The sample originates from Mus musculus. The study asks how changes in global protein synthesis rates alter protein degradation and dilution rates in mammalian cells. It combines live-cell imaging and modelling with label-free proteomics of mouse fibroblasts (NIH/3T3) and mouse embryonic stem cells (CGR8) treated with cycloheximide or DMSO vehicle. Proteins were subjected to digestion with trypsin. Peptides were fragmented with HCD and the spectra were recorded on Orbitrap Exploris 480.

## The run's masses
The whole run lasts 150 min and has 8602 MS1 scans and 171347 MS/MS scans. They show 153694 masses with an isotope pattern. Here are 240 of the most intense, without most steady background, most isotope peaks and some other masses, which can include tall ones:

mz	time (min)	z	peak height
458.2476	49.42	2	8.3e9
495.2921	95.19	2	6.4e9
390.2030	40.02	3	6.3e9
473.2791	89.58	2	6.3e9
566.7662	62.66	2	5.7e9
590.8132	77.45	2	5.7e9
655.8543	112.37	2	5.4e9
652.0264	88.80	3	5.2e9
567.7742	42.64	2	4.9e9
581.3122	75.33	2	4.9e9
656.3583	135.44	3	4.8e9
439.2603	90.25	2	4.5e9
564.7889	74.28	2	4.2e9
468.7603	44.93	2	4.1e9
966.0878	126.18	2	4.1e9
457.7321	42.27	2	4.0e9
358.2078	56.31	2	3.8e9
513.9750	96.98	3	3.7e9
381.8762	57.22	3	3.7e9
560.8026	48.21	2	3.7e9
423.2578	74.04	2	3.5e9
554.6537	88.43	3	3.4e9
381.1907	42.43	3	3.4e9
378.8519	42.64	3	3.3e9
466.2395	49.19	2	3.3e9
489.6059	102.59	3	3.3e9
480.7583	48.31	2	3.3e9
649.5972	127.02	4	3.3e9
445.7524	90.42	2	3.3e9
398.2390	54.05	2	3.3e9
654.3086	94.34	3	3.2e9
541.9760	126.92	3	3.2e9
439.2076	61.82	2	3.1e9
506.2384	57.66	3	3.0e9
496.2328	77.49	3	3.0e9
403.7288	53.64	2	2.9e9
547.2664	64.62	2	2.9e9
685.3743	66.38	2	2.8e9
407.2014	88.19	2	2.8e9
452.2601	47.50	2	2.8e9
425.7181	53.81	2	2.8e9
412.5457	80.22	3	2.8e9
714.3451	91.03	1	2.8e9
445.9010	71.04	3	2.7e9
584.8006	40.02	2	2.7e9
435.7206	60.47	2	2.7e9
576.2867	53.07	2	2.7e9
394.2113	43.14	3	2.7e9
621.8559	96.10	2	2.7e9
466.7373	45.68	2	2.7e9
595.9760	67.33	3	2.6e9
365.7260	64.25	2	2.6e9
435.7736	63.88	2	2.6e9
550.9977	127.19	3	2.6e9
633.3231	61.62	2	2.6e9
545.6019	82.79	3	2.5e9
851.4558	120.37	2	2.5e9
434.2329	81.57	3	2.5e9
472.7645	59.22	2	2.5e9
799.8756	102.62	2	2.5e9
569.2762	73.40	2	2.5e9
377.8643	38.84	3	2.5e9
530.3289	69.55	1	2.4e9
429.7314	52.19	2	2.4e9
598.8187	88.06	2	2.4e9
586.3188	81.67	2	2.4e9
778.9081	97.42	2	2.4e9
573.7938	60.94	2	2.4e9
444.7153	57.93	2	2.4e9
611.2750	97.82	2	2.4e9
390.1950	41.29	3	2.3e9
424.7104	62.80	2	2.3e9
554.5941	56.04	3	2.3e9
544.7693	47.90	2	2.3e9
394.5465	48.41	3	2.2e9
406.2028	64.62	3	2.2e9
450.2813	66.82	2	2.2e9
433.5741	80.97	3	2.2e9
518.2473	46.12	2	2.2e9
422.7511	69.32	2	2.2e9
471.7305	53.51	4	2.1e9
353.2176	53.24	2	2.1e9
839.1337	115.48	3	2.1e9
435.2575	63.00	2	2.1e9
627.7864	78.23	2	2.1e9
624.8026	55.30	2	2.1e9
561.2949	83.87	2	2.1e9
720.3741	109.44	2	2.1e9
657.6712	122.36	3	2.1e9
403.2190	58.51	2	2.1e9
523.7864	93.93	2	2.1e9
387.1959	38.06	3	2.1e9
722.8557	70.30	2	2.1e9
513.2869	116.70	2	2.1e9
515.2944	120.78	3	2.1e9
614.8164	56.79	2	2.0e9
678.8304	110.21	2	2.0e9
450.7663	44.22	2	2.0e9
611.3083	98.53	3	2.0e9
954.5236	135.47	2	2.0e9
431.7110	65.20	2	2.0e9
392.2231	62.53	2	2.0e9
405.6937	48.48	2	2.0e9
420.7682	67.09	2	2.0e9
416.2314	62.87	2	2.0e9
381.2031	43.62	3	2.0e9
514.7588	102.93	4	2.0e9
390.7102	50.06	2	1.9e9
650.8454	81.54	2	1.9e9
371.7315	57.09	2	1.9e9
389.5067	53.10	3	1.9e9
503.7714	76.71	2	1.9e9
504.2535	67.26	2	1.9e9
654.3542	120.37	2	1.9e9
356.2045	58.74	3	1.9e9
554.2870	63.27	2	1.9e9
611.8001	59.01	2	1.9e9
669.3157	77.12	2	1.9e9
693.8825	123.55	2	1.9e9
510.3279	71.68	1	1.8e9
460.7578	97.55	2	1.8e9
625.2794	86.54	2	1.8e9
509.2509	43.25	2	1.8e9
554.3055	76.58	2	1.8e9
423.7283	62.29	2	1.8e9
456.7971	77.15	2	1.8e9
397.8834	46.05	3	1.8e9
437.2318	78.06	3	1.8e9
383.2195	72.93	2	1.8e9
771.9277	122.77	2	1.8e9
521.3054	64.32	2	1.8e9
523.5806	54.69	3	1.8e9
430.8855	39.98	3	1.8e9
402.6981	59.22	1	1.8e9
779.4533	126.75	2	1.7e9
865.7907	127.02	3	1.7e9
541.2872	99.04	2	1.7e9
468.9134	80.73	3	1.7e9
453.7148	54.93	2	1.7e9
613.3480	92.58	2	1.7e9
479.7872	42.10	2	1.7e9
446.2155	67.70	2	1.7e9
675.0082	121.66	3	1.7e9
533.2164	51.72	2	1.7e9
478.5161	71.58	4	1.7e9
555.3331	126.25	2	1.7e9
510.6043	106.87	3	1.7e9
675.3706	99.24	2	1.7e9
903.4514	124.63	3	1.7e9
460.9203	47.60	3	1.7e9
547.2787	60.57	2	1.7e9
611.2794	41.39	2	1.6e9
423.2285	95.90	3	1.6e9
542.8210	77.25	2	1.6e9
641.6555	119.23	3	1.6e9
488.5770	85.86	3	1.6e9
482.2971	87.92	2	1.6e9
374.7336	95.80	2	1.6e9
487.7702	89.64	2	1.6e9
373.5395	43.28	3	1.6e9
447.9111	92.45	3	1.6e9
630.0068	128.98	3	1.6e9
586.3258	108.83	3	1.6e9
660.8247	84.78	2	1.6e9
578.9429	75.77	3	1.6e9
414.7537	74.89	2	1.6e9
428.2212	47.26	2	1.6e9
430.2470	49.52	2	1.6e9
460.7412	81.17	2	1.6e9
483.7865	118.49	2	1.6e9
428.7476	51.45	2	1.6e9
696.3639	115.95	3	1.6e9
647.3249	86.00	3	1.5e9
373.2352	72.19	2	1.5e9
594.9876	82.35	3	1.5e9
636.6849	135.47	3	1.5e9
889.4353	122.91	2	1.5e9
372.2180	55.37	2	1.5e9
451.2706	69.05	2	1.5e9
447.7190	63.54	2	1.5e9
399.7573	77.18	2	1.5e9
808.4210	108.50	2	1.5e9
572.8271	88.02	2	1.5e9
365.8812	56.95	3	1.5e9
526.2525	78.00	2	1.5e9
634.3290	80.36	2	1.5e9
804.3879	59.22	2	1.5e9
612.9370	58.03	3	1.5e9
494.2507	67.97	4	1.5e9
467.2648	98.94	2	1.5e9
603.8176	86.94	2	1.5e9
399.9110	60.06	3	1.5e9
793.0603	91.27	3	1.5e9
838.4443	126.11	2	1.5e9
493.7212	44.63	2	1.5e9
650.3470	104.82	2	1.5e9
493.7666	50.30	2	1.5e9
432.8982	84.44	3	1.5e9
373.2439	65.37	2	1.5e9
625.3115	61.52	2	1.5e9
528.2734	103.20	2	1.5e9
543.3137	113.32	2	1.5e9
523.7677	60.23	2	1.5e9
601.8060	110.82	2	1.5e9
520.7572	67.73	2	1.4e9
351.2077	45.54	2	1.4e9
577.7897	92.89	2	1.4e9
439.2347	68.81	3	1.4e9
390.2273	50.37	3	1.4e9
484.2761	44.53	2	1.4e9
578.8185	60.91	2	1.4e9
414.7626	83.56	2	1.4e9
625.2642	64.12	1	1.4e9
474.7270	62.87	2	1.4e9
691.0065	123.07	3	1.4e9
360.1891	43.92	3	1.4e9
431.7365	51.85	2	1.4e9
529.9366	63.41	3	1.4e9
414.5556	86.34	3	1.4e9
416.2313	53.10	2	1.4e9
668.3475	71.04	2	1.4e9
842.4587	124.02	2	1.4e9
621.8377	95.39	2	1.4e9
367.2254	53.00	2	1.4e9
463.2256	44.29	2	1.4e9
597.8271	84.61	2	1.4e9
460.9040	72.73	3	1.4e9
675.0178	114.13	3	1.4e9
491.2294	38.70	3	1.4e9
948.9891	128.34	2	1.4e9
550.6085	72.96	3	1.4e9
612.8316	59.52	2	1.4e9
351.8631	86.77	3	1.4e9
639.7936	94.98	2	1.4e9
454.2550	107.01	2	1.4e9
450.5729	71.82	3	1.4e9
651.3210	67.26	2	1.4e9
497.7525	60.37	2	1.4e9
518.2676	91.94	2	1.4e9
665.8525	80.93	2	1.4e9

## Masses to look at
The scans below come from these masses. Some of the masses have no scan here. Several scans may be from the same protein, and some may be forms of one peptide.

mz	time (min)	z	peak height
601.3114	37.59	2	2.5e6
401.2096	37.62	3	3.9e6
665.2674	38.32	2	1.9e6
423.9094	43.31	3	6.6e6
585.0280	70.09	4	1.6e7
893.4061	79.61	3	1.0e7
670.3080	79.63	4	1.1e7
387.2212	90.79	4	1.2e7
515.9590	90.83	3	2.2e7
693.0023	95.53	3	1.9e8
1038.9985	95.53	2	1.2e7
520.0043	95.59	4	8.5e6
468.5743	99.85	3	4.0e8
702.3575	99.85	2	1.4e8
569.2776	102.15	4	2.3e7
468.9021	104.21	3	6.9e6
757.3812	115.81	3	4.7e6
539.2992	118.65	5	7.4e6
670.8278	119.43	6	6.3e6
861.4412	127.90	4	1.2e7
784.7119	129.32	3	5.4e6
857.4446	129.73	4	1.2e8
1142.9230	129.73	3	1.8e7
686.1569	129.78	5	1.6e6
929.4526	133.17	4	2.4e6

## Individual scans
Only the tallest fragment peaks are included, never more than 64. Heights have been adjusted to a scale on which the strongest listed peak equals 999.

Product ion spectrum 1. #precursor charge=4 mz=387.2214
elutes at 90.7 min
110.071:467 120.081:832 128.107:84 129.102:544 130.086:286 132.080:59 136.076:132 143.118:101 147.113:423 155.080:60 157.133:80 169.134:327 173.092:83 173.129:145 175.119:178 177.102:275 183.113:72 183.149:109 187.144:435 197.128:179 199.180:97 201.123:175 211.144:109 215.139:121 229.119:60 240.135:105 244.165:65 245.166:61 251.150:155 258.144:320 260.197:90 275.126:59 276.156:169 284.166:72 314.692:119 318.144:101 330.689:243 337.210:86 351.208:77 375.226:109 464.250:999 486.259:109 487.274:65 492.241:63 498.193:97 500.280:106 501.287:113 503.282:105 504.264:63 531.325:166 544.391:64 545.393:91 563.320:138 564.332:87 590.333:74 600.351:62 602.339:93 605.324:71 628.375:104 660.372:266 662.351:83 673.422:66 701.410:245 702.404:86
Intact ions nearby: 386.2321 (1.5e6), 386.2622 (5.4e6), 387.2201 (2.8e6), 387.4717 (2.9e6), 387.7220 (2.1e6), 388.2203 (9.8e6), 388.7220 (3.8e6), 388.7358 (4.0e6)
Candidate peptides:
#1 VTLLHHVLEEVEK	near certain, 99%
Source protein: Inverted formin-2 (Inf2, Q0GNC1)
Fragment annotation: y1 147.113, y2 276.156, y3 375.226, y4 504.264, b2 201.123, b6 701.410, b6^2 351.208, y1-H2O 129.102, y1-NH3 130.086, y2-H2O 258.144, y4-H2O 486.259, b2-H2O 183.113, a2 173.129, LHHV internal 487.274, H immonium 110.071

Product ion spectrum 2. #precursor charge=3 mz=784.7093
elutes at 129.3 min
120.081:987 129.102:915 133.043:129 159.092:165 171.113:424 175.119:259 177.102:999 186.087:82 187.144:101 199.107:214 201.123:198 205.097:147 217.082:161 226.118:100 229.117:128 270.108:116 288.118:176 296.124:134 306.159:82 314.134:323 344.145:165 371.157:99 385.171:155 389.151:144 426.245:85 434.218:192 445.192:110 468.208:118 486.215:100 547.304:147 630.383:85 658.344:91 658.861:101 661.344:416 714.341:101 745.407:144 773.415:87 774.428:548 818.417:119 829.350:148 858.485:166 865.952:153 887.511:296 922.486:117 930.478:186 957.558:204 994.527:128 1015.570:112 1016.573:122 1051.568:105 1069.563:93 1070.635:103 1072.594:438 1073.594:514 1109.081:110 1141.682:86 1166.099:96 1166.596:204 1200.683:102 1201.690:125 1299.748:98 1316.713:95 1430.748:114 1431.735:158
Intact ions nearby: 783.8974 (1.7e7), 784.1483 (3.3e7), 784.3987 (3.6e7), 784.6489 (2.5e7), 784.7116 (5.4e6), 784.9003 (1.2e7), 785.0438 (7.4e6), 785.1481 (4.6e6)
Candidate peptides:
#1 VEC(+57.02)MMLC(+57.02)EGTAIVLDMVRPK	very likely, 90%
Source protein: Inverted formin-2 (Inf2, Q0GNC1)
Fragment annotation: y5 630.383, y6 745.407, y7 858.485, y8 957.558, y9 1070.635, y10 1141.682, y12 1299.748, b2 229.117, b3 389.151, y1-H2O 129.102, a2 201.123, C(cam) immonium 133.043
Probably mixed in: GFPTDATLDDIKEWLDDKGQILNIQMR, 4+, precursor 783.90. Ions: y1 175.119, b2 205.097, y2 306.159, y3 434.218, y4 547.304, y5 661.344, y6 774.428, y7 887.511, y8 1015.570, y9 1072.594, y12 1430.748

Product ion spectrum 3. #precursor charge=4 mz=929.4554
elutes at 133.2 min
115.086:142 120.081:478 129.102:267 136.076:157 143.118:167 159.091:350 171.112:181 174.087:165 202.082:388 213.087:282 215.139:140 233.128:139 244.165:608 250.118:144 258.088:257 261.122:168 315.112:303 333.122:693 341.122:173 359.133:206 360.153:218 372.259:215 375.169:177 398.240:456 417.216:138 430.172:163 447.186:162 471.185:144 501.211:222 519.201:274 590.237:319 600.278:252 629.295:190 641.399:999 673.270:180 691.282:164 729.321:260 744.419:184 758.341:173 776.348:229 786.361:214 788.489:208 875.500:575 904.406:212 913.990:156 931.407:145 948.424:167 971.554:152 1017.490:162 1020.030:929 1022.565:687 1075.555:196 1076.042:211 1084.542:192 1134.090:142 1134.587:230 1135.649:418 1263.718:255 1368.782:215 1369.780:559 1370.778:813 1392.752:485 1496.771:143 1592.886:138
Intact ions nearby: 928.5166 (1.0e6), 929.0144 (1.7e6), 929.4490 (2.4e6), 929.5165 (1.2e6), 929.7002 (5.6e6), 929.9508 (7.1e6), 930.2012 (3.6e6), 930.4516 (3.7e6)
Candidate peptides:
#1 NSMWATLGSPC(+57.02)TAAVEPDFSSIEQLFSFPTAKPK	very likely, 90%
Source protein: Inverted formin-2 (Inf2, Q0GNC1)
Fragment annotation: y2 244.165, y3 372.259, y6 641.399, y8 875.500, y9 1022.565, y10 1135.649, y11 1263.718, y12 1392.752, y14 1592.886, y16^2 913.990, y18^2 1020.030, y19^2 1084.542, y20^2 1134.090, b2 202.082, b3 333.122, b4 519.201, b5 590.237, b6 691.282, b9 948.424, y1-H2O 129.102, y13-H2O^2 744.419, y19-H2O^2 1075.555, y19-NH3^2 1076.042, b3-H2O 315.112, b6-H2O 673.270, b7-H2O 786.361, b9-NH3 931.407, a2 174.087, LG-CO internal 143.118, LG internal 171.112, PD internal 213.087, TL internal 215.139, PC(+57.02) internal 258.088, PDF internal 360.153, PTAK internal 398.240, PC(+57.02)TA internal 430.172, PDFS internal 447.186, PC(+57.02)TAA internal 501.211, PC(+57.02)TAAV internal 600.278, F immonium 120.081, W immonium 159.091, y20^2 13C 1134.587

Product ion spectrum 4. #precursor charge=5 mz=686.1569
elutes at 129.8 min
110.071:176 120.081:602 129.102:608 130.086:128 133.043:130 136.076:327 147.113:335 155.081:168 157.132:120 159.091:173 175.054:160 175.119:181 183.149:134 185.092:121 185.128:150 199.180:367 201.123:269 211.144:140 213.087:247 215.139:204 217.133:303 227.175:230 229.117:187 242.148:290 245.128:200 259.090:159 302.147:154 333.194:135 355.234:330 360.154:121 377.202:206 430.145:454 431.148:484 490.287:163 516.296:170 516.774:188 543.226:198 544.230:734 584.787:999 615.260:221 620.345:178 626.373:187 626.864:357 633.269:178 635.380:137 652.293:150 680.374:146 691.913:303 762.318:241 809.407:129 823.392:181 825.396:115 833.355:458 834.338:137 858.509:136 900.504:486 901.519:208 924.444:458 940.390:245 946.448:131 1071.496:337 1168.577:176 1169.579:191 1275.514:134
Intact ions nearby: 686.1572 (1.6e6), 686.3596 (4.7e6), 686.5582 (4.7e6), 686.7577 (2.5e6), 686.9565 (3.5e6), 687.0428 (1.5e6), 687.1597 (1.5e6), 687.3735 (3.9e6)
Candidate peptides:
#1 ILQMEEEYIHQLC(+57.02)EDIIQLKPDVVITEK	very likely, 90%
Source protein: T-complex protein 1 subunit gamma (Cct3, P80318)
Fragment annotation: y1 147.113, y3 377.202, y4 490.287, y8 900.504, y11^2 635.380, y12^2 691.913, b2 227.175, b3 355.234, y1-H2O 129.102, y1-NH3 130.086, y11-H2O^2 626.373, y11-NH3^2 626.864, a2 199.180, H immonium 110.071, C(cam) immonium 133.043, Y immonium 136.076

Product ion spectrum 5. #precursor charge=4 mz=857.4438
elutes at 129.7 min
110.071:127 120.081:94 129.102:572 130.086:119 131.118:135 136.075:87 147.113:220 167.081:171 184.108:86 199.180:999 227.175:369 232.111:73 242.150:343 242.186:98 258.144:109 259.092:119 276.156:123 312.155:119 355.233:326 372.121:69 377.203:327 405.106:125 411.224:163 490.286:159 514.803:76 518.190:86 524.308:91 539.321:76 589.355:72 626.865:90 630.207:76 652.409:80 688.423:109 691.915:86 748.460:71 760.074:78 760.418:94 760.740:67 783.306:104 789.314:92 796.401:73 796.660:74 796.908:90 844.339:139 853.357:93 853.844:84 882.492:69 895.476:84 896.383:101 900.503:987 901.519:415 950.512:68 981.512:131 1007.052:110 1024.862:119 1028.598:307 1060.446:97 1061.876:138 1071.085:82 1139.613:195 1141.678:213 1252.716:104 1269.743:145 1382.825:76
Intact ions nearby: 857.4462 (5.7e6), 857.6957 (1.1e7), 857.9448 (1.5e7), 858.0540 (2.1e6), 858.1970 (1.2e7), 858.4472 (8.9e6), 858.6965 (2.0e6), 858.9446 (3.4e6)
Same neutral mass as scan 4, at another charge and at about the same time. Shared peaks include scan 4's b2, b3, y1, y3, y4, y8 and y12^2.
Candidate peptides:
#1 ILQMEEEYIHQLC(+57.02)EDIIQLKPDVVITEK	near certain, 99%
Source protein: T-complex protein 1 subunit gamma (Cct3, P80318)
Fragment annotation: y1 147.113, y2 276.156, y3 377.203, y4 490.286, y5 589.355, y6 688.423, y8 900.503, y9 1028.598, y9^2 514.803, y10 1141.678, y11 1269.743, y12 1382.825, y12^2 691.915, y13^2 748.460, y16^2 950.512, y17^2 1007.052, y18^2 1071.085, y19^2 1139.613, y19^3 760.074, b2 227.175, b3 355.233, y1-H2O 129.102, y1-NH3 130.086, y2-H2O 258.144, y8-H2O 882.492, y11-NH3 1252.716, y11-NH3^2 626.865, a2 199.180, LQ internal 242.150, LK internal 242.186, EE internal 259.092, PDV internal 312.155, C(+57.02)ED internal 405.106, PDVV internal 411.224, QMEE internal 518.190, PDVVI internal 524.308, H immonium 110.071, Y immonium 136.075

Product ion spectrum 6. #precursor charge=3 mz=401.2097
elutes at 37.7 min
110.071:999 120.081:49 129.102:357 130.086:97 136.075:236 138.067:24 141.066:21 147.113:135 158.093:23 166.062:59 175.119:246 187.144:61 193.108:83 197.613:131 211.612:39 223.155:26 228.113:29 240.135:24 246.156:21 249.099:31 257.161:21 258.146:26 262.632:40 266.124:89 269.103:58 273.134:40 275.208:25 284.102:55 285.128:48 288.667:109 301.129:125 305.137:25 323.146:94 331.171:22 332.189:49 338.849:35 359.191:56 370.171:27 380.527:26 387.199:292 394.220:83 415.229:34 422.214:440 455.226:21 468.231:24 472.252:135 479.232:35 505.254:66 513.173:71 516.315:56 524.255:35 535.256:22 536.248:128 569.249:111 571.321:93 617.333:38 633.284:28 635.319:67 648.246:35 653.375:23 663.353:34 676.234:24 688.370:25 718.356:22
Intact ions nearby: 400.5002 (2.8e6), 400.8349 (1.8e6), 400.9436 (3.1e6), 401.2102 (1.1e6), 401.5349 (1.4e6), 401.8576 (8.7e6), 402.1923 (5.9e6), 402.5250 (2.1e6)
Candidate peptides:
#1 KQQLAEEEAR	very likely, 90%
Source protein: Inverted formin-2 (Inf2, Q0GNC1)
Fragment annotation: y1 175.119, y2 246.156, y5 633.284, b2 257.161, y1-NH3 158.093, b2-NH3 240.135, b2-H2O^2 120.081, b9-H2O^2 505.254

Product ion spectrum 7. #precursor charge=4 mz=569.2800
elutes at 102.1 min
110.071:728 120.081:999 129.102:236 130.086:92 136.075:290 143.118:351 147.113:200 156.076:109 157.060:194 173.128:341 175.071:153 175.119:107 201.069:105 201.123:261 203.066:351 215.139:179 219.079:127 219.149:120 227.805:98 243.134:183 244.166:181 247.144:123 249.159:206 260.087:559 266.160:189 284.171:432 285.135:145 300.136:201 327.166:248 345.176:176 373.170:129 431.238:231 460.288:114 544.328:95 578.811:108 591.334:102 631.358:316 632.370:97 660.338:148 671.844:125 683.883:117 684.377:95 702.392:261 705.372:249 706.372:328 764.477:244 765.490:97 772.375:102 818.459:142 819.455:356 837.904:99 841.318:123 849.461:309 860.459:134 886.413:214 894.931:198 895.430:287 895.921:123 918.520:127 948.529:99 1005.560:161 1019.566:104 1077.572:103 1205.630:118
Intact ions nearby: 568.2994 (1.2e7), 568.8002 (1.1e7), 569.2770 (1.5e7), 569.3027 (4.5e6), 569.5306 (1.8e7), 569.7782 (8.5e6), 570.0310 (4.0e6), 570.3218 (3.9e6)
Candidate peptides:
#1 ISDGINMNSHQEVFASLFHK	near certain, 99%
Source protein: Inverted formin-2 (Inf2, Q0GNC1)
Fragment annotation: y1 147.113, y2 284.171, y3 431.238, y4 544.328, y5 631.358, y6 702.392, y7 849.461, y8 948.529, y9 1077.572, y10 1205.630, y11^2 671.844, y14^2 837.904, y15^2 894.931, b2 201.123, b4 373.170, y1-H2O 129.102, y1-NH3 130.086, y2-H2O 266.160, y6-H2O 684.377, y15-NH3^2 886.413, a2 173.128, a4 345.176, SD-CO internal 175.071, SD internal 203.066, VF-CO internal 219.149, VF internal 247.144, SDG internal 260.087, FH internal 285.135, H immonium 110.071, F immonium 120.081, y15^2 13C 895.430

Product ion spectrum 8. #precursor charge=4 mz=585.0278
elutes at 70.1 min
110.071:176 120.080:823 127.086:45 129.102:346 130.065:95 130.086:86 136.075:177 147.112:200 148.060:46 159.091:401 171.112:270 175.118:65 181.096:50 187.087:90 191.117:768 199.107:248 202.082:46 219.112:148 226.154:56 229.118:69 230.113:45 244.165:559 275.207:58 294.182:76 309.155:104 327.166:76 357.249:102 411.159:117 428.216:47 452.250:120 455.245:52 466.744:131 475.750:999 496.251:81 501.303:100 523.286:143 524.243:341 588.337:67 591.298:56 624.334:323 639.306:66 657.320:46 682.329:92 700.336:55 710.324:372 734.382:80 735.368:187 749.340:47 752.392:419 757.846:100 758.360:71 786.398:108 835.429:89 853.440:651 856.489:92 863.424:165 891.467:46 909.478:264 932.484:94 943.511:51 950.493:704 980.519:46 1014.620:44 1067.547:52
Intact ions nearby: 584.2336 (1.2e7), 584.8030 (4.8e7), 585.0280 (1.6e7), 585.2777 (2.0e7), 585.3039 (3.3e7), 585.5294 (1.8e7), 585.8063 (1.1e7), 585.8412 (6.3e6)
Candidate peptides:
#1 HGTDLWIDSMNSAPSHSPEKK	near certain, 99%
Source protein: ADP-ribosylation factor GTPase-activating protein 2 (Arfgap2, Q99K28)
Fragment annotation: y1 147.112, y2 275.207, y4 501.303, y5 588.337, y8 909.478, y8^2 455.245, y9 980.519, y10 1067.547, y11^2 591.298, y13^2 700.336, y14^2 757.846, b4 411.159, b5 524.243, b6 710.324, y1-H2O 129.102, y1-NH3 130.086, y8-H2O 891.467, y14-NH3^2 749.340, a5 496.251, a6 682.329, H immonium 110.071, W immonium 159.091
Probably mixed in: AFPTQTAGTFK, 2+, precursor 584.80. Ions: b2 219.112, y2 294.182, y4 452.250, y5 523.286, y6 624.334, y7 752.392, y8 853.440, y9 950.493

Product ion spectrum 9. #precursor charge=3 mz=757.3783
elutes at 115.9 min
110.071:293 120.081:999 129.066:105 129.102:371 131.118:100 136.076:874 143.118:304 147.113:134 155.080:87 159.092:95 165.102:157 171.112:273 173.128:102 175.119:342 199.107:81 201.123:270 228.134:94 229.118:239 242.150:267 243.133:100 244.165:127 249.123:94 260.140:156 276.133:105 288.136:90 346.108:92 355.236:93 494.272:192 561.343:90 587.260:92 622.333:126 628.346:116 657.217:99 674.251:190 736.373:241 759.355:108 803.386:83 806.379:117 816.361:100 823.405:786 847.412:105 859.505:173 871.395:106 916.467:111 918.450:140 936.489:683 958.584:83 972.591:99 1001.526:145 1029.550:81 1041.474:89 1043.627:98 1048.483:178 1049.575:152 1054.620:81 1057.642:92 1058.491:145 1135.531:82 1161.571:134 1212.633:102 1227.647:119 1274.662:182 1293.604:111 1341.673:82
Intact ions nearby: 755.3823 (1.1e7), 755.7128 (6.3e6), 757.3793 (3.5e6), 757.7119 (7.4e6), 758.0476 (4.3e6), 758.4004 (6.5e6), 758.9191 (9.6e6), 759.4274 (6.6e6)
Candidate peptides:
#1 AVMNSQQGIEYILSNQGYVR	near certain, 99%
Source protein: Inverted formin-2 (Inf2, Q0GNC1)
Fragment annotation: y1 175.119, y4 494.272, y5 622.333, y6 736.373, y7 823.405, y8 936.489, y9 1049.575, y10 1212.633, y11 1341.673, b2 171.112, b8 816.361, b10 1058.491, y7-NH3 806.379, b10-NH3 1041.474, a2 143.118, LS-CO internal 173.128, LS internal 201.123, IE internal 243.133, Y immonium 136.076
Probably mixed in: VEIEAIAVQGPFIK, 2+, precursor 757.43. Ions: y1 147.113, b2 229.118, y5 561.343, y8 859.505, y9 972.591, y10 1043.627

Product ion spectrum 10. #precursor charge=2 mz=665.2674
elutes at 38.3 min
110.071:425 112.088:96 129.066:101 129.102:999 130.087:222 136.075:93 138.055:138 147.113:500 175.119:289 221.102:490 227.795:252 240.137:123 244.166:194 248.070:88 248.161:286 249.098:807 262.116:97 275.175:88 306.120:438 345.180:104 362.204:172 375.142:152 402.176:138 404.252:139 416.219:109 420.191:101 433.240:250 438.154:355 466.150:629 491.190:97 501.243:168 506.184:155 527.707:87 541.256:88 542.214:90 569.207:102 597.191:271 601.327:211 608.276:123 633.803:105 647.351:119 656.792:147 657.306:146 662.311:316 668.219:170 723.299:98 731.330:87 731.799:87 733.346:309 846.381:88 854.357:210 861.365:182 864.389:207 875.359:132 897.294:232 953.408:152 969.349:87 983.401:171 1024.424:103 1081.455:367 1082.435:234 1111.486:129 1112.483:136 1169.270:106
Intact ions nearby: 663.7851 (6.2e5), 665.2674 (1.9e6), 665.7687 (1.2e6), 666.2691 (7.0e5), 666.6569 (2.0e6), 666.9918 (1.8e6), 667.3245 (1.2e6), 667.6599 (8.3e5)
Candidate peptides:
#1 (-17.03)-QHGC(+57.02)MANDANTK	near certain, 99%
Source protein: ADP-ribosylation factor GTPase-activating protein 2 (Arfgap2, Q99K28)
Fragment annotation: y1 147.113, y2 248.161, y3 362.204, y4 433.240, y6 662.311, y7 733.346, y8 864.389, y9 1024.424, b2 249.098, b3 306.120, b4 466.150, b5 597.191, b8 897.294, y1-H2O 129.102, y1-NH3 130.087, y3-NH3 345.180, y4-NH3 416.219, y8-H2O 846.381, a2 221.102, a4 438.154, H immonium 110.071

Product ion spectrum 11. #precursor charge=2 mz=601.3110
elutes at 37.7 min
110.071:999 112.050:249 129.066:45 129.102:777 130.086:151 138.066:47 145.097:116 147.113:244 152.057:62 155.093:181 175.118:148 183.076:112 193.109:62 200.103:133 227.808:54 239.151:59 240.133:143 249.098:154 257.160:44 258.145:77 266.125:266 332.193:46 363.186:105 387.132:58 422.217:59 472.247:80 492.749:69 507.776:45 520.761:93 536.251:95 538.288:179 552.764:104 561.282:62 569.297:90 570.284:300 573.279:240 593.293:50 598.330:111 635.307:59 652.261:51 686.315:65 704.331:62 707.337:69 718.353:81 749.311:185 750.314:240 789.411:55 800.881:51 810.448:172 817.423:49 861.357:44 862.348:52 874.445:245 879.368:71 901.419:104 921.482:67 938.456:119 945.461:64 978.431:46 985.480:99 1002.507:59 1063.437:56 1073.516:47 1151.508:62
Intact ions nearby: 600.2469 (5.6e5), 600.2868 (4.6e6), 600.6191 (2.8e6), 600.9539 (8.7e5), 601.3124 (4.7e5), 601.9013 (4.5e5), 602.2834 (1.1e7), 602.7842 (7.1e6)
Candidate peptides: not identified

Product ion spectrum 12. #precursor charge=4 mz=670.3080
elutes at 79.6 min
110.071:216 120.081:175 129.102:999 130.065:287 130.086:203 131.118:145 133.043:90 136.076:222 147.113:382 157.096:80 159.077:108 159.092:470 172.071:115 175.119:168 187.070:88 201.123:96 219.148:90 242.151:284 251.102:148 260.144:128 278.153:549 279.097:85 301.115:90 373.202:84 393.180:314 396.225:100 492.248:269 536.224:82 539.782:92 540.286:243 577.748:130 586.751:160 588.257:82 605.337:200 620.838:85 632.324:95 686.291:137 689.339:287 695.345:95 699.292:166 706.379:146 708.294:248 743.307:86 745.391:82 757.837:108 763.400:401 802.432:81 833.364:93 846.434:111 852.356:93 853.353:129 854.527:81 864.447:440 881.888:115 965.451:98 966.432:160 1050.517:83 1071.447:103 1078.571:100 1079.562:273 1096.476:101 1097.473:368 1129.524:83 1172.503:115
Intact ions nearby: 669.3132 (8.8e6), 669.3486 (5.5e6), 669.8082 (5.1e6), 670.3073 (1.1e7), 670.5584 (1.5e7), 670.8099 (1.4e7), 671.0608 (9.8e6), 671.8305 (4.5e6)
Candidate peptides:
#1 AKHTQESC(+57.02)ETWGVNGETGTLVDMK	near certain, 99%
Source protein: T-complex protein 1 subunit gamma (Cct3, P80318)
Fragment annotation: y1 147.113, y2 278.153, y3 393.180, y4 492.248, y5 605.337, y6 706.379, y7 763.400, y8 864.447, y10 1050.517, b6 695.345, b9 1071.447, b9^2 536.224, b10 1172.503, b10^2 586.751, b13^2 757.837, y1-H2O 129.102, y1-NH3 130.086, y2-H2O 260.144, y7-H2O 745.391, y7-H2O^2 373.202, y8-H2O 846.434, b10-H2O^2 577.748, b12-H2O^2 699.292, GV internal 157.096, TG internal 159.077, NG internal 172.071, GE internal 187.070, NGE internal 301.115, H immonium 110.071, C(cam) immonium 133.043, W immonium 159.092

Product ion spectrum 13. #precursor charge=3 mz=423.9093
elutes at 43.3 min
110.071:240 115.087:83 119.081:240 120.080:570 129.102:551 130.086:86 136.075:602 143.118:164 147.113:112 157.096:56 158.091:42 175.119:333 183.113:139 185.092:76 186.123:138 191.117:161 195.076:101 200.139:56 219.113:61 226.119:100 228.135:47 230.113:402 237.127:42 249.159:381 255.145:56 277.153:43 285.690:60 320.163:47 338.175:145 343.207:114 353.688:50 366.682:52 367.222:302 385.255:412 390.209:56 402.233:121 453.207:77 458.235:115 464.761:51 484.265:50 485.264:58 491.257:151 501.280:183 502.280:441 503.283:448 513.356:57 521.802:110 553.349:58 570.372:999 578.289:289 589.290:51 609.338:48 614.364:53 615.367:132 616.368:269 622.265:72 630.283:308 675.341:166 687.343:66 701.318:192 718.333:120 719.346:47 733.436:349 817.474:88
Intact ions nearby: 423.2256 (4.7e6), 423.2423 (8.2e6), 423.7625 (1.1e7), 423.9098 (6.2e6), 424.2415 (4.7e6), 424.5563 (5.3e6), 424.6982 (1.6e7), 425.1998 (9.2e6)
Candidate peptides:
#1 INPQSTVKPSAK	very likely, 90%
Source protein: Isoform 2 of COP9 signalosome complex subunit 7a (Cops7a, Q9CZ04-2)
Fragment annotation: y1 147.113, y4 402.233, y8 817.474, y10^2 521.802, b2 228.135, y1-H2O 129.102, y1-NH3 130.086, y9-NH3^2 464.761, a2 200.139

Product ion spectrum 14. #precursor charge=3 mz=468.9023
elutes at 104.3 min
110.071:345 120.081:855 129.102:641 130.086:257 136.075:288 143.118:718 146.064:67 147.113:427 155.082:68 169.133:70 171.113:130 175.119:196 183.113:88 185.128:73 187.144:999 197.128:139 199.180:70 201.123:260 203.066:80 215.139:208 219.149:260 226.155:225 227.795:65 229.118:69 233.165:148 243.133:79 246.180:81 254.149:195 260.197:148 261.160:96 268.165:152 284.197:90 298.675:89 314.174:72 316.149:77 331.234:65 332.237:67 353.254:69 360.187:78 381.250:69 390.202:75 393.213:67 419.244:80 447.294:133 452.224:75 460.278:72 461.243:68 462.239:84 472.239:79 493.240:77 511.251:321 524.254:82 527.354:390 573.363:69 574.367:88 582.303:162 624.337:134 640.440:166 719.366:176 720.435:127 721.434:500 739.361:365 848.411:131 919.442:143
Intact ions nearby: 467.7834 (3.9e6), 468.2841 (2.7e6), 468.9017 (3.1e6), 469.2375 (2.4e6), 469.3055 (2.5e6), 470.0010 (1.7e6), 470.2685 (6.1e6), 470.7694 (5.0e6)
Candidate peptides:
#1 GISDLAQ(+0.98)HYLMR	very likely, 95%
Source protein: T-complex protein 1 subunit gamma (Cct3, P80318)
Fragment annotation: y1 175.119, y3 419.244, y4 582.303, y5 719.366, y5^2 360.187, y6 848.411, y7 919.442, b2 171.113, a2 143.118, ISD internal 316.149, H immonium 110.071, Y immonium 136.075

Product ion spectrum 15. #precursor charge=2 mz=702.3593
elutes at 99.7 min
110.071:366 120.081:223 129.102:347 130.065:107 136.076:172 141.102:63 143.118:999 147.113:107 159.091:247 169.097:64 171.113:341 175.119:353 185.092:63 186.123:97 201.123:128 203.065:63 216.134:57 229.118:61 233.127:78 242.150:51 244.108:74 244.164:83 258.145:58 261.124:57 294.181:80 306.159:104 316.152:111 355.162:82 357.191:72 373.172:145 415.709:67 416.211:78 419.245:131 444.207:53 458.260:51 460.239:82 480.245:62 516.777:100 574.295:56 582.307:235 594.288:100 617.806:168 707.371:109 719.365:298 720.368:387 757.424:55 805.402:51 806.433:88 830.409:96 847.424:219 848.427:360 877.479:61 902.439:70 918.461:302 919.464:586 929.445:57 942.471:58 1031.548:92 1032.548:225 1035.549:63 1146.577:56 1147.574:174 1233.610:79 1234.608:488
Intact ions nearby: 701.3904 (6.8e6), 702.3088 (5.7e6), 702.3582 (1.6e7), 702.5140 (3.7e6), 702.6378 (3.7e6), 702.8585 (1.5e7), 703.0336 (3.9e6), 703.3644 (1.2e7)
Against scan 14, the neutral mass is about 0.98 Da lighter. The peaks in common include scan 14's b2, y1, y3, y4 and y5. Shifted by that mass: scan 14's y6 to 847.424, y7 to 918.461.
Candidate peptides:
#1 GISDLAQHYLMR	near certain, 99%
Source protein: T-complex protein 1 subunit gamma (Cct3, P80318)
Fragment annotation: y1 175.119, y2 306.159, y3 419.245, y4 582.307, y5 719.365, y6 847.424, y7 918.461, y8 1031.548, y9 1146.577, y10 1233.610, b2 171.113, b3 258.145, b4 373.172, b4-H2O 355.162, a2 143.118, IS internal 201.123, SD internal 203.065, DL internal 229.118, ISD internal 316.152, H immonium 110.071, Y immonium 136.076

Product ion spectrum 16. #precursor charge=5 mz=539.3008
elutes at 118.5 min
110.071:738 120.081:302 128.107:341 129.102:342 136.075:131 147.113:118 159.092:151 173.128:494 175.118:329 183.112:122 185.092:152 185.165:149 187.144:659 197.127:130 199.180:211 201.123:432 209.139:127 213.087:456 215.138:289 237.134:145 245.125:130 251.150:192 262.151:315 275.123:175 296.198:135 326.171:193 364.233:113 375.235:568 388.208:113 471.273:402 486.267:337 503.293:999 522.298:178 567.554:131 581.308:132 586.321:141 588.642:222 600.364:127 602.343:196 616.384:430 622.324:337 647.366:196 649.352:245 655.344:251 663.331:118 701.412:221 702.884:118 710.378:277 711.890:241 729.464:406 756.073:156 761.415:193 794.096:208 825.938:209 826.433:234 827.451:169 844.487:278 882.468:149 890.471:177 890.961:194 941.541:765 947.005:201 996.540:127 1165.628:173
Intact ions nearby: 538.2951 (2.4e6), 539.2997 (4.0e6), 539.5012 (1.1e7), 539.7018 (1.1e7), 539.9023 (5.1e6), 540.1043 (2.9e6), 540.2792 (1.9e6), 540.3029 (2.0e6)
Candidate peptides:
#1 VTLLHHVLEEVEKSHPDLLQLSR	near certain, 99%
Source protein: Inverted formin-2 (Inf2, Q0GNC1)
Fragment annotation: y1 175.118, y2 262.151, y3 375.235, y4 503.293, y5 616.384, y6 729.464, y7 844.487, y8 941.541, y8^2 471.273, y10 1165.628, y11^2 647.366, y12^2 711.890, y13^2 761.415, y14^2 825.938, y15^2 890.471, y16^2 947.005, y17^2 996.540, y18^3 710.378, y19^3 756.073, b2 201.123, b6 701.412, b10^2 586.321, b17^3 655.344, y2-NH3 245.125, y4-NH3 486.267, y7-NH3 827.451, y12-H2O^2 702.884, b2-H2O 183.112, b3-H2O 296.198, a2 173.128, PD-CO internal 185.092, TL-CO internal 187.144, TL-H2O internal 197.127, HV-CO internal 209.139, PD internal 213.087, TL internal 215.138, HV internal 237.134, LH internal 251.150, HH internal 275.123, PDL internal 326.171, LLH internal 364.233, LHH internal 388.208, H immonium 110.071, y14^2 13C 826.433

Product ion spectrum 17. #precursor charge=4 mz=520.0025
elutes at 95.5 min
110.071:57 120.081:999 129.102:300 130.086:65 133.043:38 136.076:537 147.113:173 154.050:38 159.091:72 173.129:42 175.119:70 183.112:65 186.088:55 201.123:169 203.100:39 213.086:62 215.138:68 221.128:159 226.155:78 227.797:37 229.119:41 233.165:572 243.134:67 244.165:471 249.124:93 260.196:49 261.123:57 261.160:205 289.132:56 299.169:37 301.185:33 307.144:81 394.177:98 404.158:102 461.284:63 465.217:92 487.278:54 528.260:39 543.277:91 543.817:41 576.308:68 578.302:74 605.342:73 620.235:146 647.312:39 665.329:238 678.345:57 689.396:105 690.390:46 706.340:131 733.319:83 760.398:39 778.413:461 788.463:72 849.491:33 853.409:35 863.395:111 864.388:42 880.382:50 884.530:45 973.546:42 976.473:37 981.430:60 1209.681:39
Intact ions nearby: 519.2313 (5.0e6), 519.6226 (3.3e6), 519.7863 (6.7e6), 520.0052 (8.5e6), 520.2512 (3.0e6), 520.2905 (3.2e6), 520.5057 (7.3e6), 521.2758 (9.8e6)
Candidate peptides:
#1 KIGDEYFTFITDC(+57.02)KDPK	near certain, 99%
Source protein: T-complex protein 1 subunit gamma (Cct3, P80318)
Fragment annotation: y1 147.113, y2 244.165, y5 647.312, y7 863.395, y8 976.473, b5 543.277, b6 706.340, b7 853.409, y1-H2O 129.102, y1-NH3 130.086, y2-H2O 226.155, a6 678.345, DC(+57.02)K internal 404.158, F immonium 120.081, C(cam) immonium 133.043, Y immonium 136.076
Probably mixed in: EVLELGQVLDTGKR, 3+, precursor 519.63. Ions: y1 175.119, b2 229.119, y4 461.284, y5 576.308, y6 689.396, y7 788.463, y9 973.546

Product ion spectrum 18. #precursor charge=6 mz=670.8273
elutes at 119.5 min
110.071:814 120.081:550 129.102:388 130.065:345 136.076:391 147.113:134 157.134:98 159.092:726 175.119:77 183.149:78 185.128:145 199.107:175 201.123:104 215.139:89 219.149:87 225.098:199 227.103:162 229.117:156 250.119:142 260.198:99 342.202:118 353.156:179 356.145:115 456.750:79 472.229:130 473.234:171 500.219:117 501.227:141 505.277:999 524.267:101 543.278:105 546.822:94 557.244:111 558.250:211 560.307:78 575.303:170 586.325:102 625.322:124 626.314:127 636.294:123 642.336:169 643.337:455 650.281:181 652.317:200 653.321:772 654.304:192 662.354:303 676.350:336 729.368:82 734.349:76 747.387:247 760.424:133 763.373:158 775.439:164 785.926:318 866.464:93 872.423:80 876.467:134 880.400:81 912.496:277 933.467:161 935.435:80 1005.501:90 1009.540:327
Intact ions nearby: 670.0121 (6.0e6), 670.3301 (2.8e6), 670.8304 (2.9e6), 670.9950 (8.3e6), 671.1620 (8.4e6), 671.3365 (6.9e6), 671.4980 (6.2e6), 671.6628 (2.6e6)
Candidate peptides:
#1 FKETGVITPEEFVAAGDHLVHHC(+57.02)PTWQWATGEELK	very likely, 90%
Source protein: Ubiquitin-like-conjugating enzyme ATG3 (Atg3, Q9CPX6)
Fragment annotation: y1 147.113, y2 260.198, y5 575.303, y6 676.350, y7 747.387, y8 933.467, b6 662.354, b7 775.439, y1-H2O 129.102, b10-NH3^2 543.278, PEE internal 356.145, WQW internal 501.227, H immonium 110.071, F immonium 120.081, W immonium 159.092

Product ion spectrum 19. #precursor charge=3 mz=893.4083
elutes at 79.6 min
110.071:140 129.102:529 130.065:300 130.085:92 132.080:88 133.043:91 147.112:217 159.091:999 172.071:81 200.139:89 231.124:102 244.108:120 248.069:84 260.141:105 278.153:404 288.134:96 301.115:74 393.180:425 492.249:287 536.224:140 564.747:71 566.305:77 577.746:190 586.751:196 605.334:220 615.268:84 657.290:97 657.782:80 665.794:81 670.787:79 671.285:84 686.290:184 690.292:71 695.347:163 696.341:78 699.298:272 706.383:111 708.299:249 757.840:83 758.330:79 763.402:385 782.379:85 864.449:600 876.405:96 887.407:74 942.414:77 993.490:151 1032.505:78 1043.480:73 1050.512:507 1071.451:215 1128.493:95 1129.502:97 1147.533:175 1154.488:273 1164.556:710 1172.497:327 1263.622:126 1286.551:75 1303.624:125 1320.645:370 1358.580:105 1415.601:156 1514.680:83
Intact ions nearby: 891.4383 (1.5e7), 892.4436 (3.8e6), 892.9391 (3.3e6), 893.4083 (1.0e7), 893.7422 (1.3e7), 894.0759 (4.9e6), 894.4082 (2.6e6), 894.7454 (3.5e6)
Same neutral mass as scan 12, in a different charge state and at about the same time. The peaks in common include scan 12's y2, y3, y4, y5, y6, y7, y8 and y10.
Candidate peptides:
#1 AKHTQESC(+57.02)ETWGVNGETGTLVDMK	near certain, 99%
Source protein: T-complex protein 1 subunit gamma (Cct3, P80318)
Fragment annotation: y1 147.112, y2 278.153, y3 393.180, y4 492.249, y5 605.334, y6 706.383, y7 763.402, y8 864.449, y9 993.490, y10 1050.512, y11 1164.556, y12 1263.622, y13 1320.645, b2 200.139, b5 566.305, b6 695.347, b7 782.379, b8 942.414, b9 1071.451, b9^2 536.224, b10 1172.497, b10^2 586.751, b11 1358.580, b12 1415.601, b12^2 708.299, b13 1514.680, b13^2 757.840, y1-H2O 129.102, y1-NH3 130.085, y2-H2O 260.141, y10-H2O 1032.505, y11-NH3 1147.533, y13-NH3 1303.624, b10-H2O 1154.488, b10-H2O^2 577.746, b11-H2O^2 670.787, b11-NH3^2 671.285, b12-H2O^2 699.298, parent-H2O^3 887.407, NG internal 172.071, WG internal 244.108, SC(+57.02) internal 248.069, TW internal 288.134, NGE internal 301.115, H immonium 110.071, C(cam) immonium 133.043, W immonium 159.091

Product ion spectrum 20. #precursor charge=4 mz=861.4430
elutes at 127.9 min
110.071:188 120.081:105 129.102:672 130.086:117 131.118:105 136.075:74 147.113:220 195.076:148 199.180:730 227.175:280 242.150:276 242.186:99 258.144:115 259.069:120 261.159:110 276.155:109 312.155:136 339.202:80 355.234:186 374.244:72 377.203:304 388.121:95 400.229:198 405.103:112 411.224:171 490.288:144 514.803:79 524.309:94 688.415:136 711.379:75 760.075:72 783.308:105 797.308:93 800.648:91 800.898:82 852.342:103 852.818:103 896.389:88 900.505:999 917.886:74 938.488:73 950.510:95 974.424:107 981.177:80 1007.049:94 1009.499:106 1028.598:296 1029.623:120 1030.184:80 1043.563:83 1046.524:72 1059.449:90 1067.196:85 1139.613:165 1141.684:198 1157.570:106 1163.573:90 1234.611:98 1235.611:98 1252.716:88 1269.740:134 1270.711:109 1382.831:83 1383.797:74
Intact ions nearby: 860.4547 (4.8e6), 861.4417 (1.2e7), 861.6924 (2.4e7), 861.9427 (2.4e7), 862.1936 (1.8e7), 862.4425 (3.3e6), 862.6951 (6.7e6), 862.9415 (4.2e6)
Against scan 4, the neutral mass is about 15.99 Da heavier. The peaks in common include scan 4's b2, b3, y1, y3, y4 and y8.
Candidate peptides:
#1 ILQM(+15.99)EEEYIHQLC(+57.02)EDIIQLKPDVVITEK	near certain, 99%
Source protein: T-complex protein 1 subunit gamma (Cct3, P80318)
Fragment annotation: y1 147.113, y2 276.155, y3 377.203, y4 490.288, y8 900.505, y9 1028.598, y9^2 514.803, y10 1141.684, y11 1269.740, y12 1382.831, y16^2 950.510, y17^2 1007.049, y19^2 1139.613, y19^3 760.075, y25^3 1030.184, b2 227.175, b3 355.234, b15^2 974.424, y1-H2O 129.102, y1-NH3 130.086, y2-H2O 258.144, y11-NH3 1252.716, a2 199.180, LQ internal 242.150, LK internal 242.186, PDV internal 312.155, PDVV internal 411.224, PDVVI internal 524.309, H immonium 110.071, Y immonium 136.075

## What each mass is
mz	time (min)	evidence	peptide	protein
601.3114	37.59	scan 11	unknown	-
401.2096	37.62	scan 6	KQQLAEEEAR	Inf2
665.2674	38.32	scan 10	(-17.03)-QHGC(+57.02)MANDANTK	Arfgap2
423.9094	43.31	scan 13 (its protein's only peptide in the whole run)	INPQSTVKPSAK	Cops7a (rests on one peptide)
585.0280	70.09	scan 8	HGTDLWIDSMNSAPSHSPEKK	Arfgap2
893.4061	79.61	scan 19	AKHTQESC(+57.02)ETWGVNGETGTLVDMK	Cct3
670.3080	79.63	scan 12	AKHTQESC(+57.02)ETWGVNGETGTLVDMK	Cct3
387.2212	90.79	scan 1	VTLLHHVLEEVEK	Inf2
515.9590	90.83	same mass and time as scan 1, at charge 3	VTLLHHVLEEVEK	Inf2
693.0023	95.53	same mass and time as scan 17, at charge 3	KIGDEYFTFITDC(+57.02)KDPK	Cct3
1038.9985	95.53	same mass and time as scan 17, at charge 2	KIGDEYFTFITDC(+57.02)KDPK	Cct3
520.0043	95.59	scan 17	KIGDEYFTFITDC(+57.02)KDPK	Cct3
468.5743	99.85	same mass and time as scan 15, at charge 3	GISDLAQHYLMR	Cct3
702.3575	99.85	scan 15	GISDLAQHYLMR	Cct3
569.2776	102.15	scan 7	ISDGINMNSHQEVFASLFHK	Inf2
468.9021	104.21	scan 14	GISDLAQ(+0.98)HYLMR	Cct3
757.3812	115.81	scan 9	AVMNSQQGIEYILSNQGYVR	Inf2
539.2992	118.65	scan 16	VTLLHHVLEEVEKSHPDLLQLSR	Inf2
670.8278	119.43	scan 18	FKETGVITPEEFVAAGDHLVHHC(+57.02)PTWQWATGEELK	Atg3
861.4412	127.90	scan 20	ILQM(+15.99)EEEYIHQLC(+57.02)EDIIQLKPDVVITEK	Cct3
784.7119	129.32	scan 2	VEC(+57.02)MMLC(+57.02)EGTAIVLDMVRPK	Inf2
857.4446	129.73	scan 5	ILQMEEEYIHQLC(+57.02)EDIIQLKPDVVITEK	Cct3
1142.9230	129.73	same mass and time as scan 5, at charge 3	ILQMEEEYIHQLC(+57.02)EDIIQLKPDVVITEK	Cct3
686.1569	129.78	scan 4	ILQMEEEYIHQLC(+57.02)EDIIQLKPDVVITEK	Cct3
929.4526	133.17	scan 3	NSMWATLGSPC(+57.02)TAAVEPDFSSIEQLFSFPTAKPK	Inf2

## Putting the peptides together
- Scans 1, 2, 3, 6, 7, 9 and 16: 7 peptides of Inverted formin-2 (Inf2, Q0GNC1). These scans cover residues 107-126, 262-281, 616-649, 751-770, 831-853 and 974-983 of its 1273 residues.
- Scans 4, 5, 12, 14, 15, 17, 19 and 20: 4 peptides of T-complex protein 1 subunit gamma (Cct3, P80318). These scans cover residues 267-306, 354-370 and 468-491 of its 545 residues.
- Scans 8 and 10: 2 peptides of ADP-ribosylation factor GTPase-activating protein 2 (Arfgap2, Q99K28). These scans cover residues 94-105 and 129-149 of its 520 residues.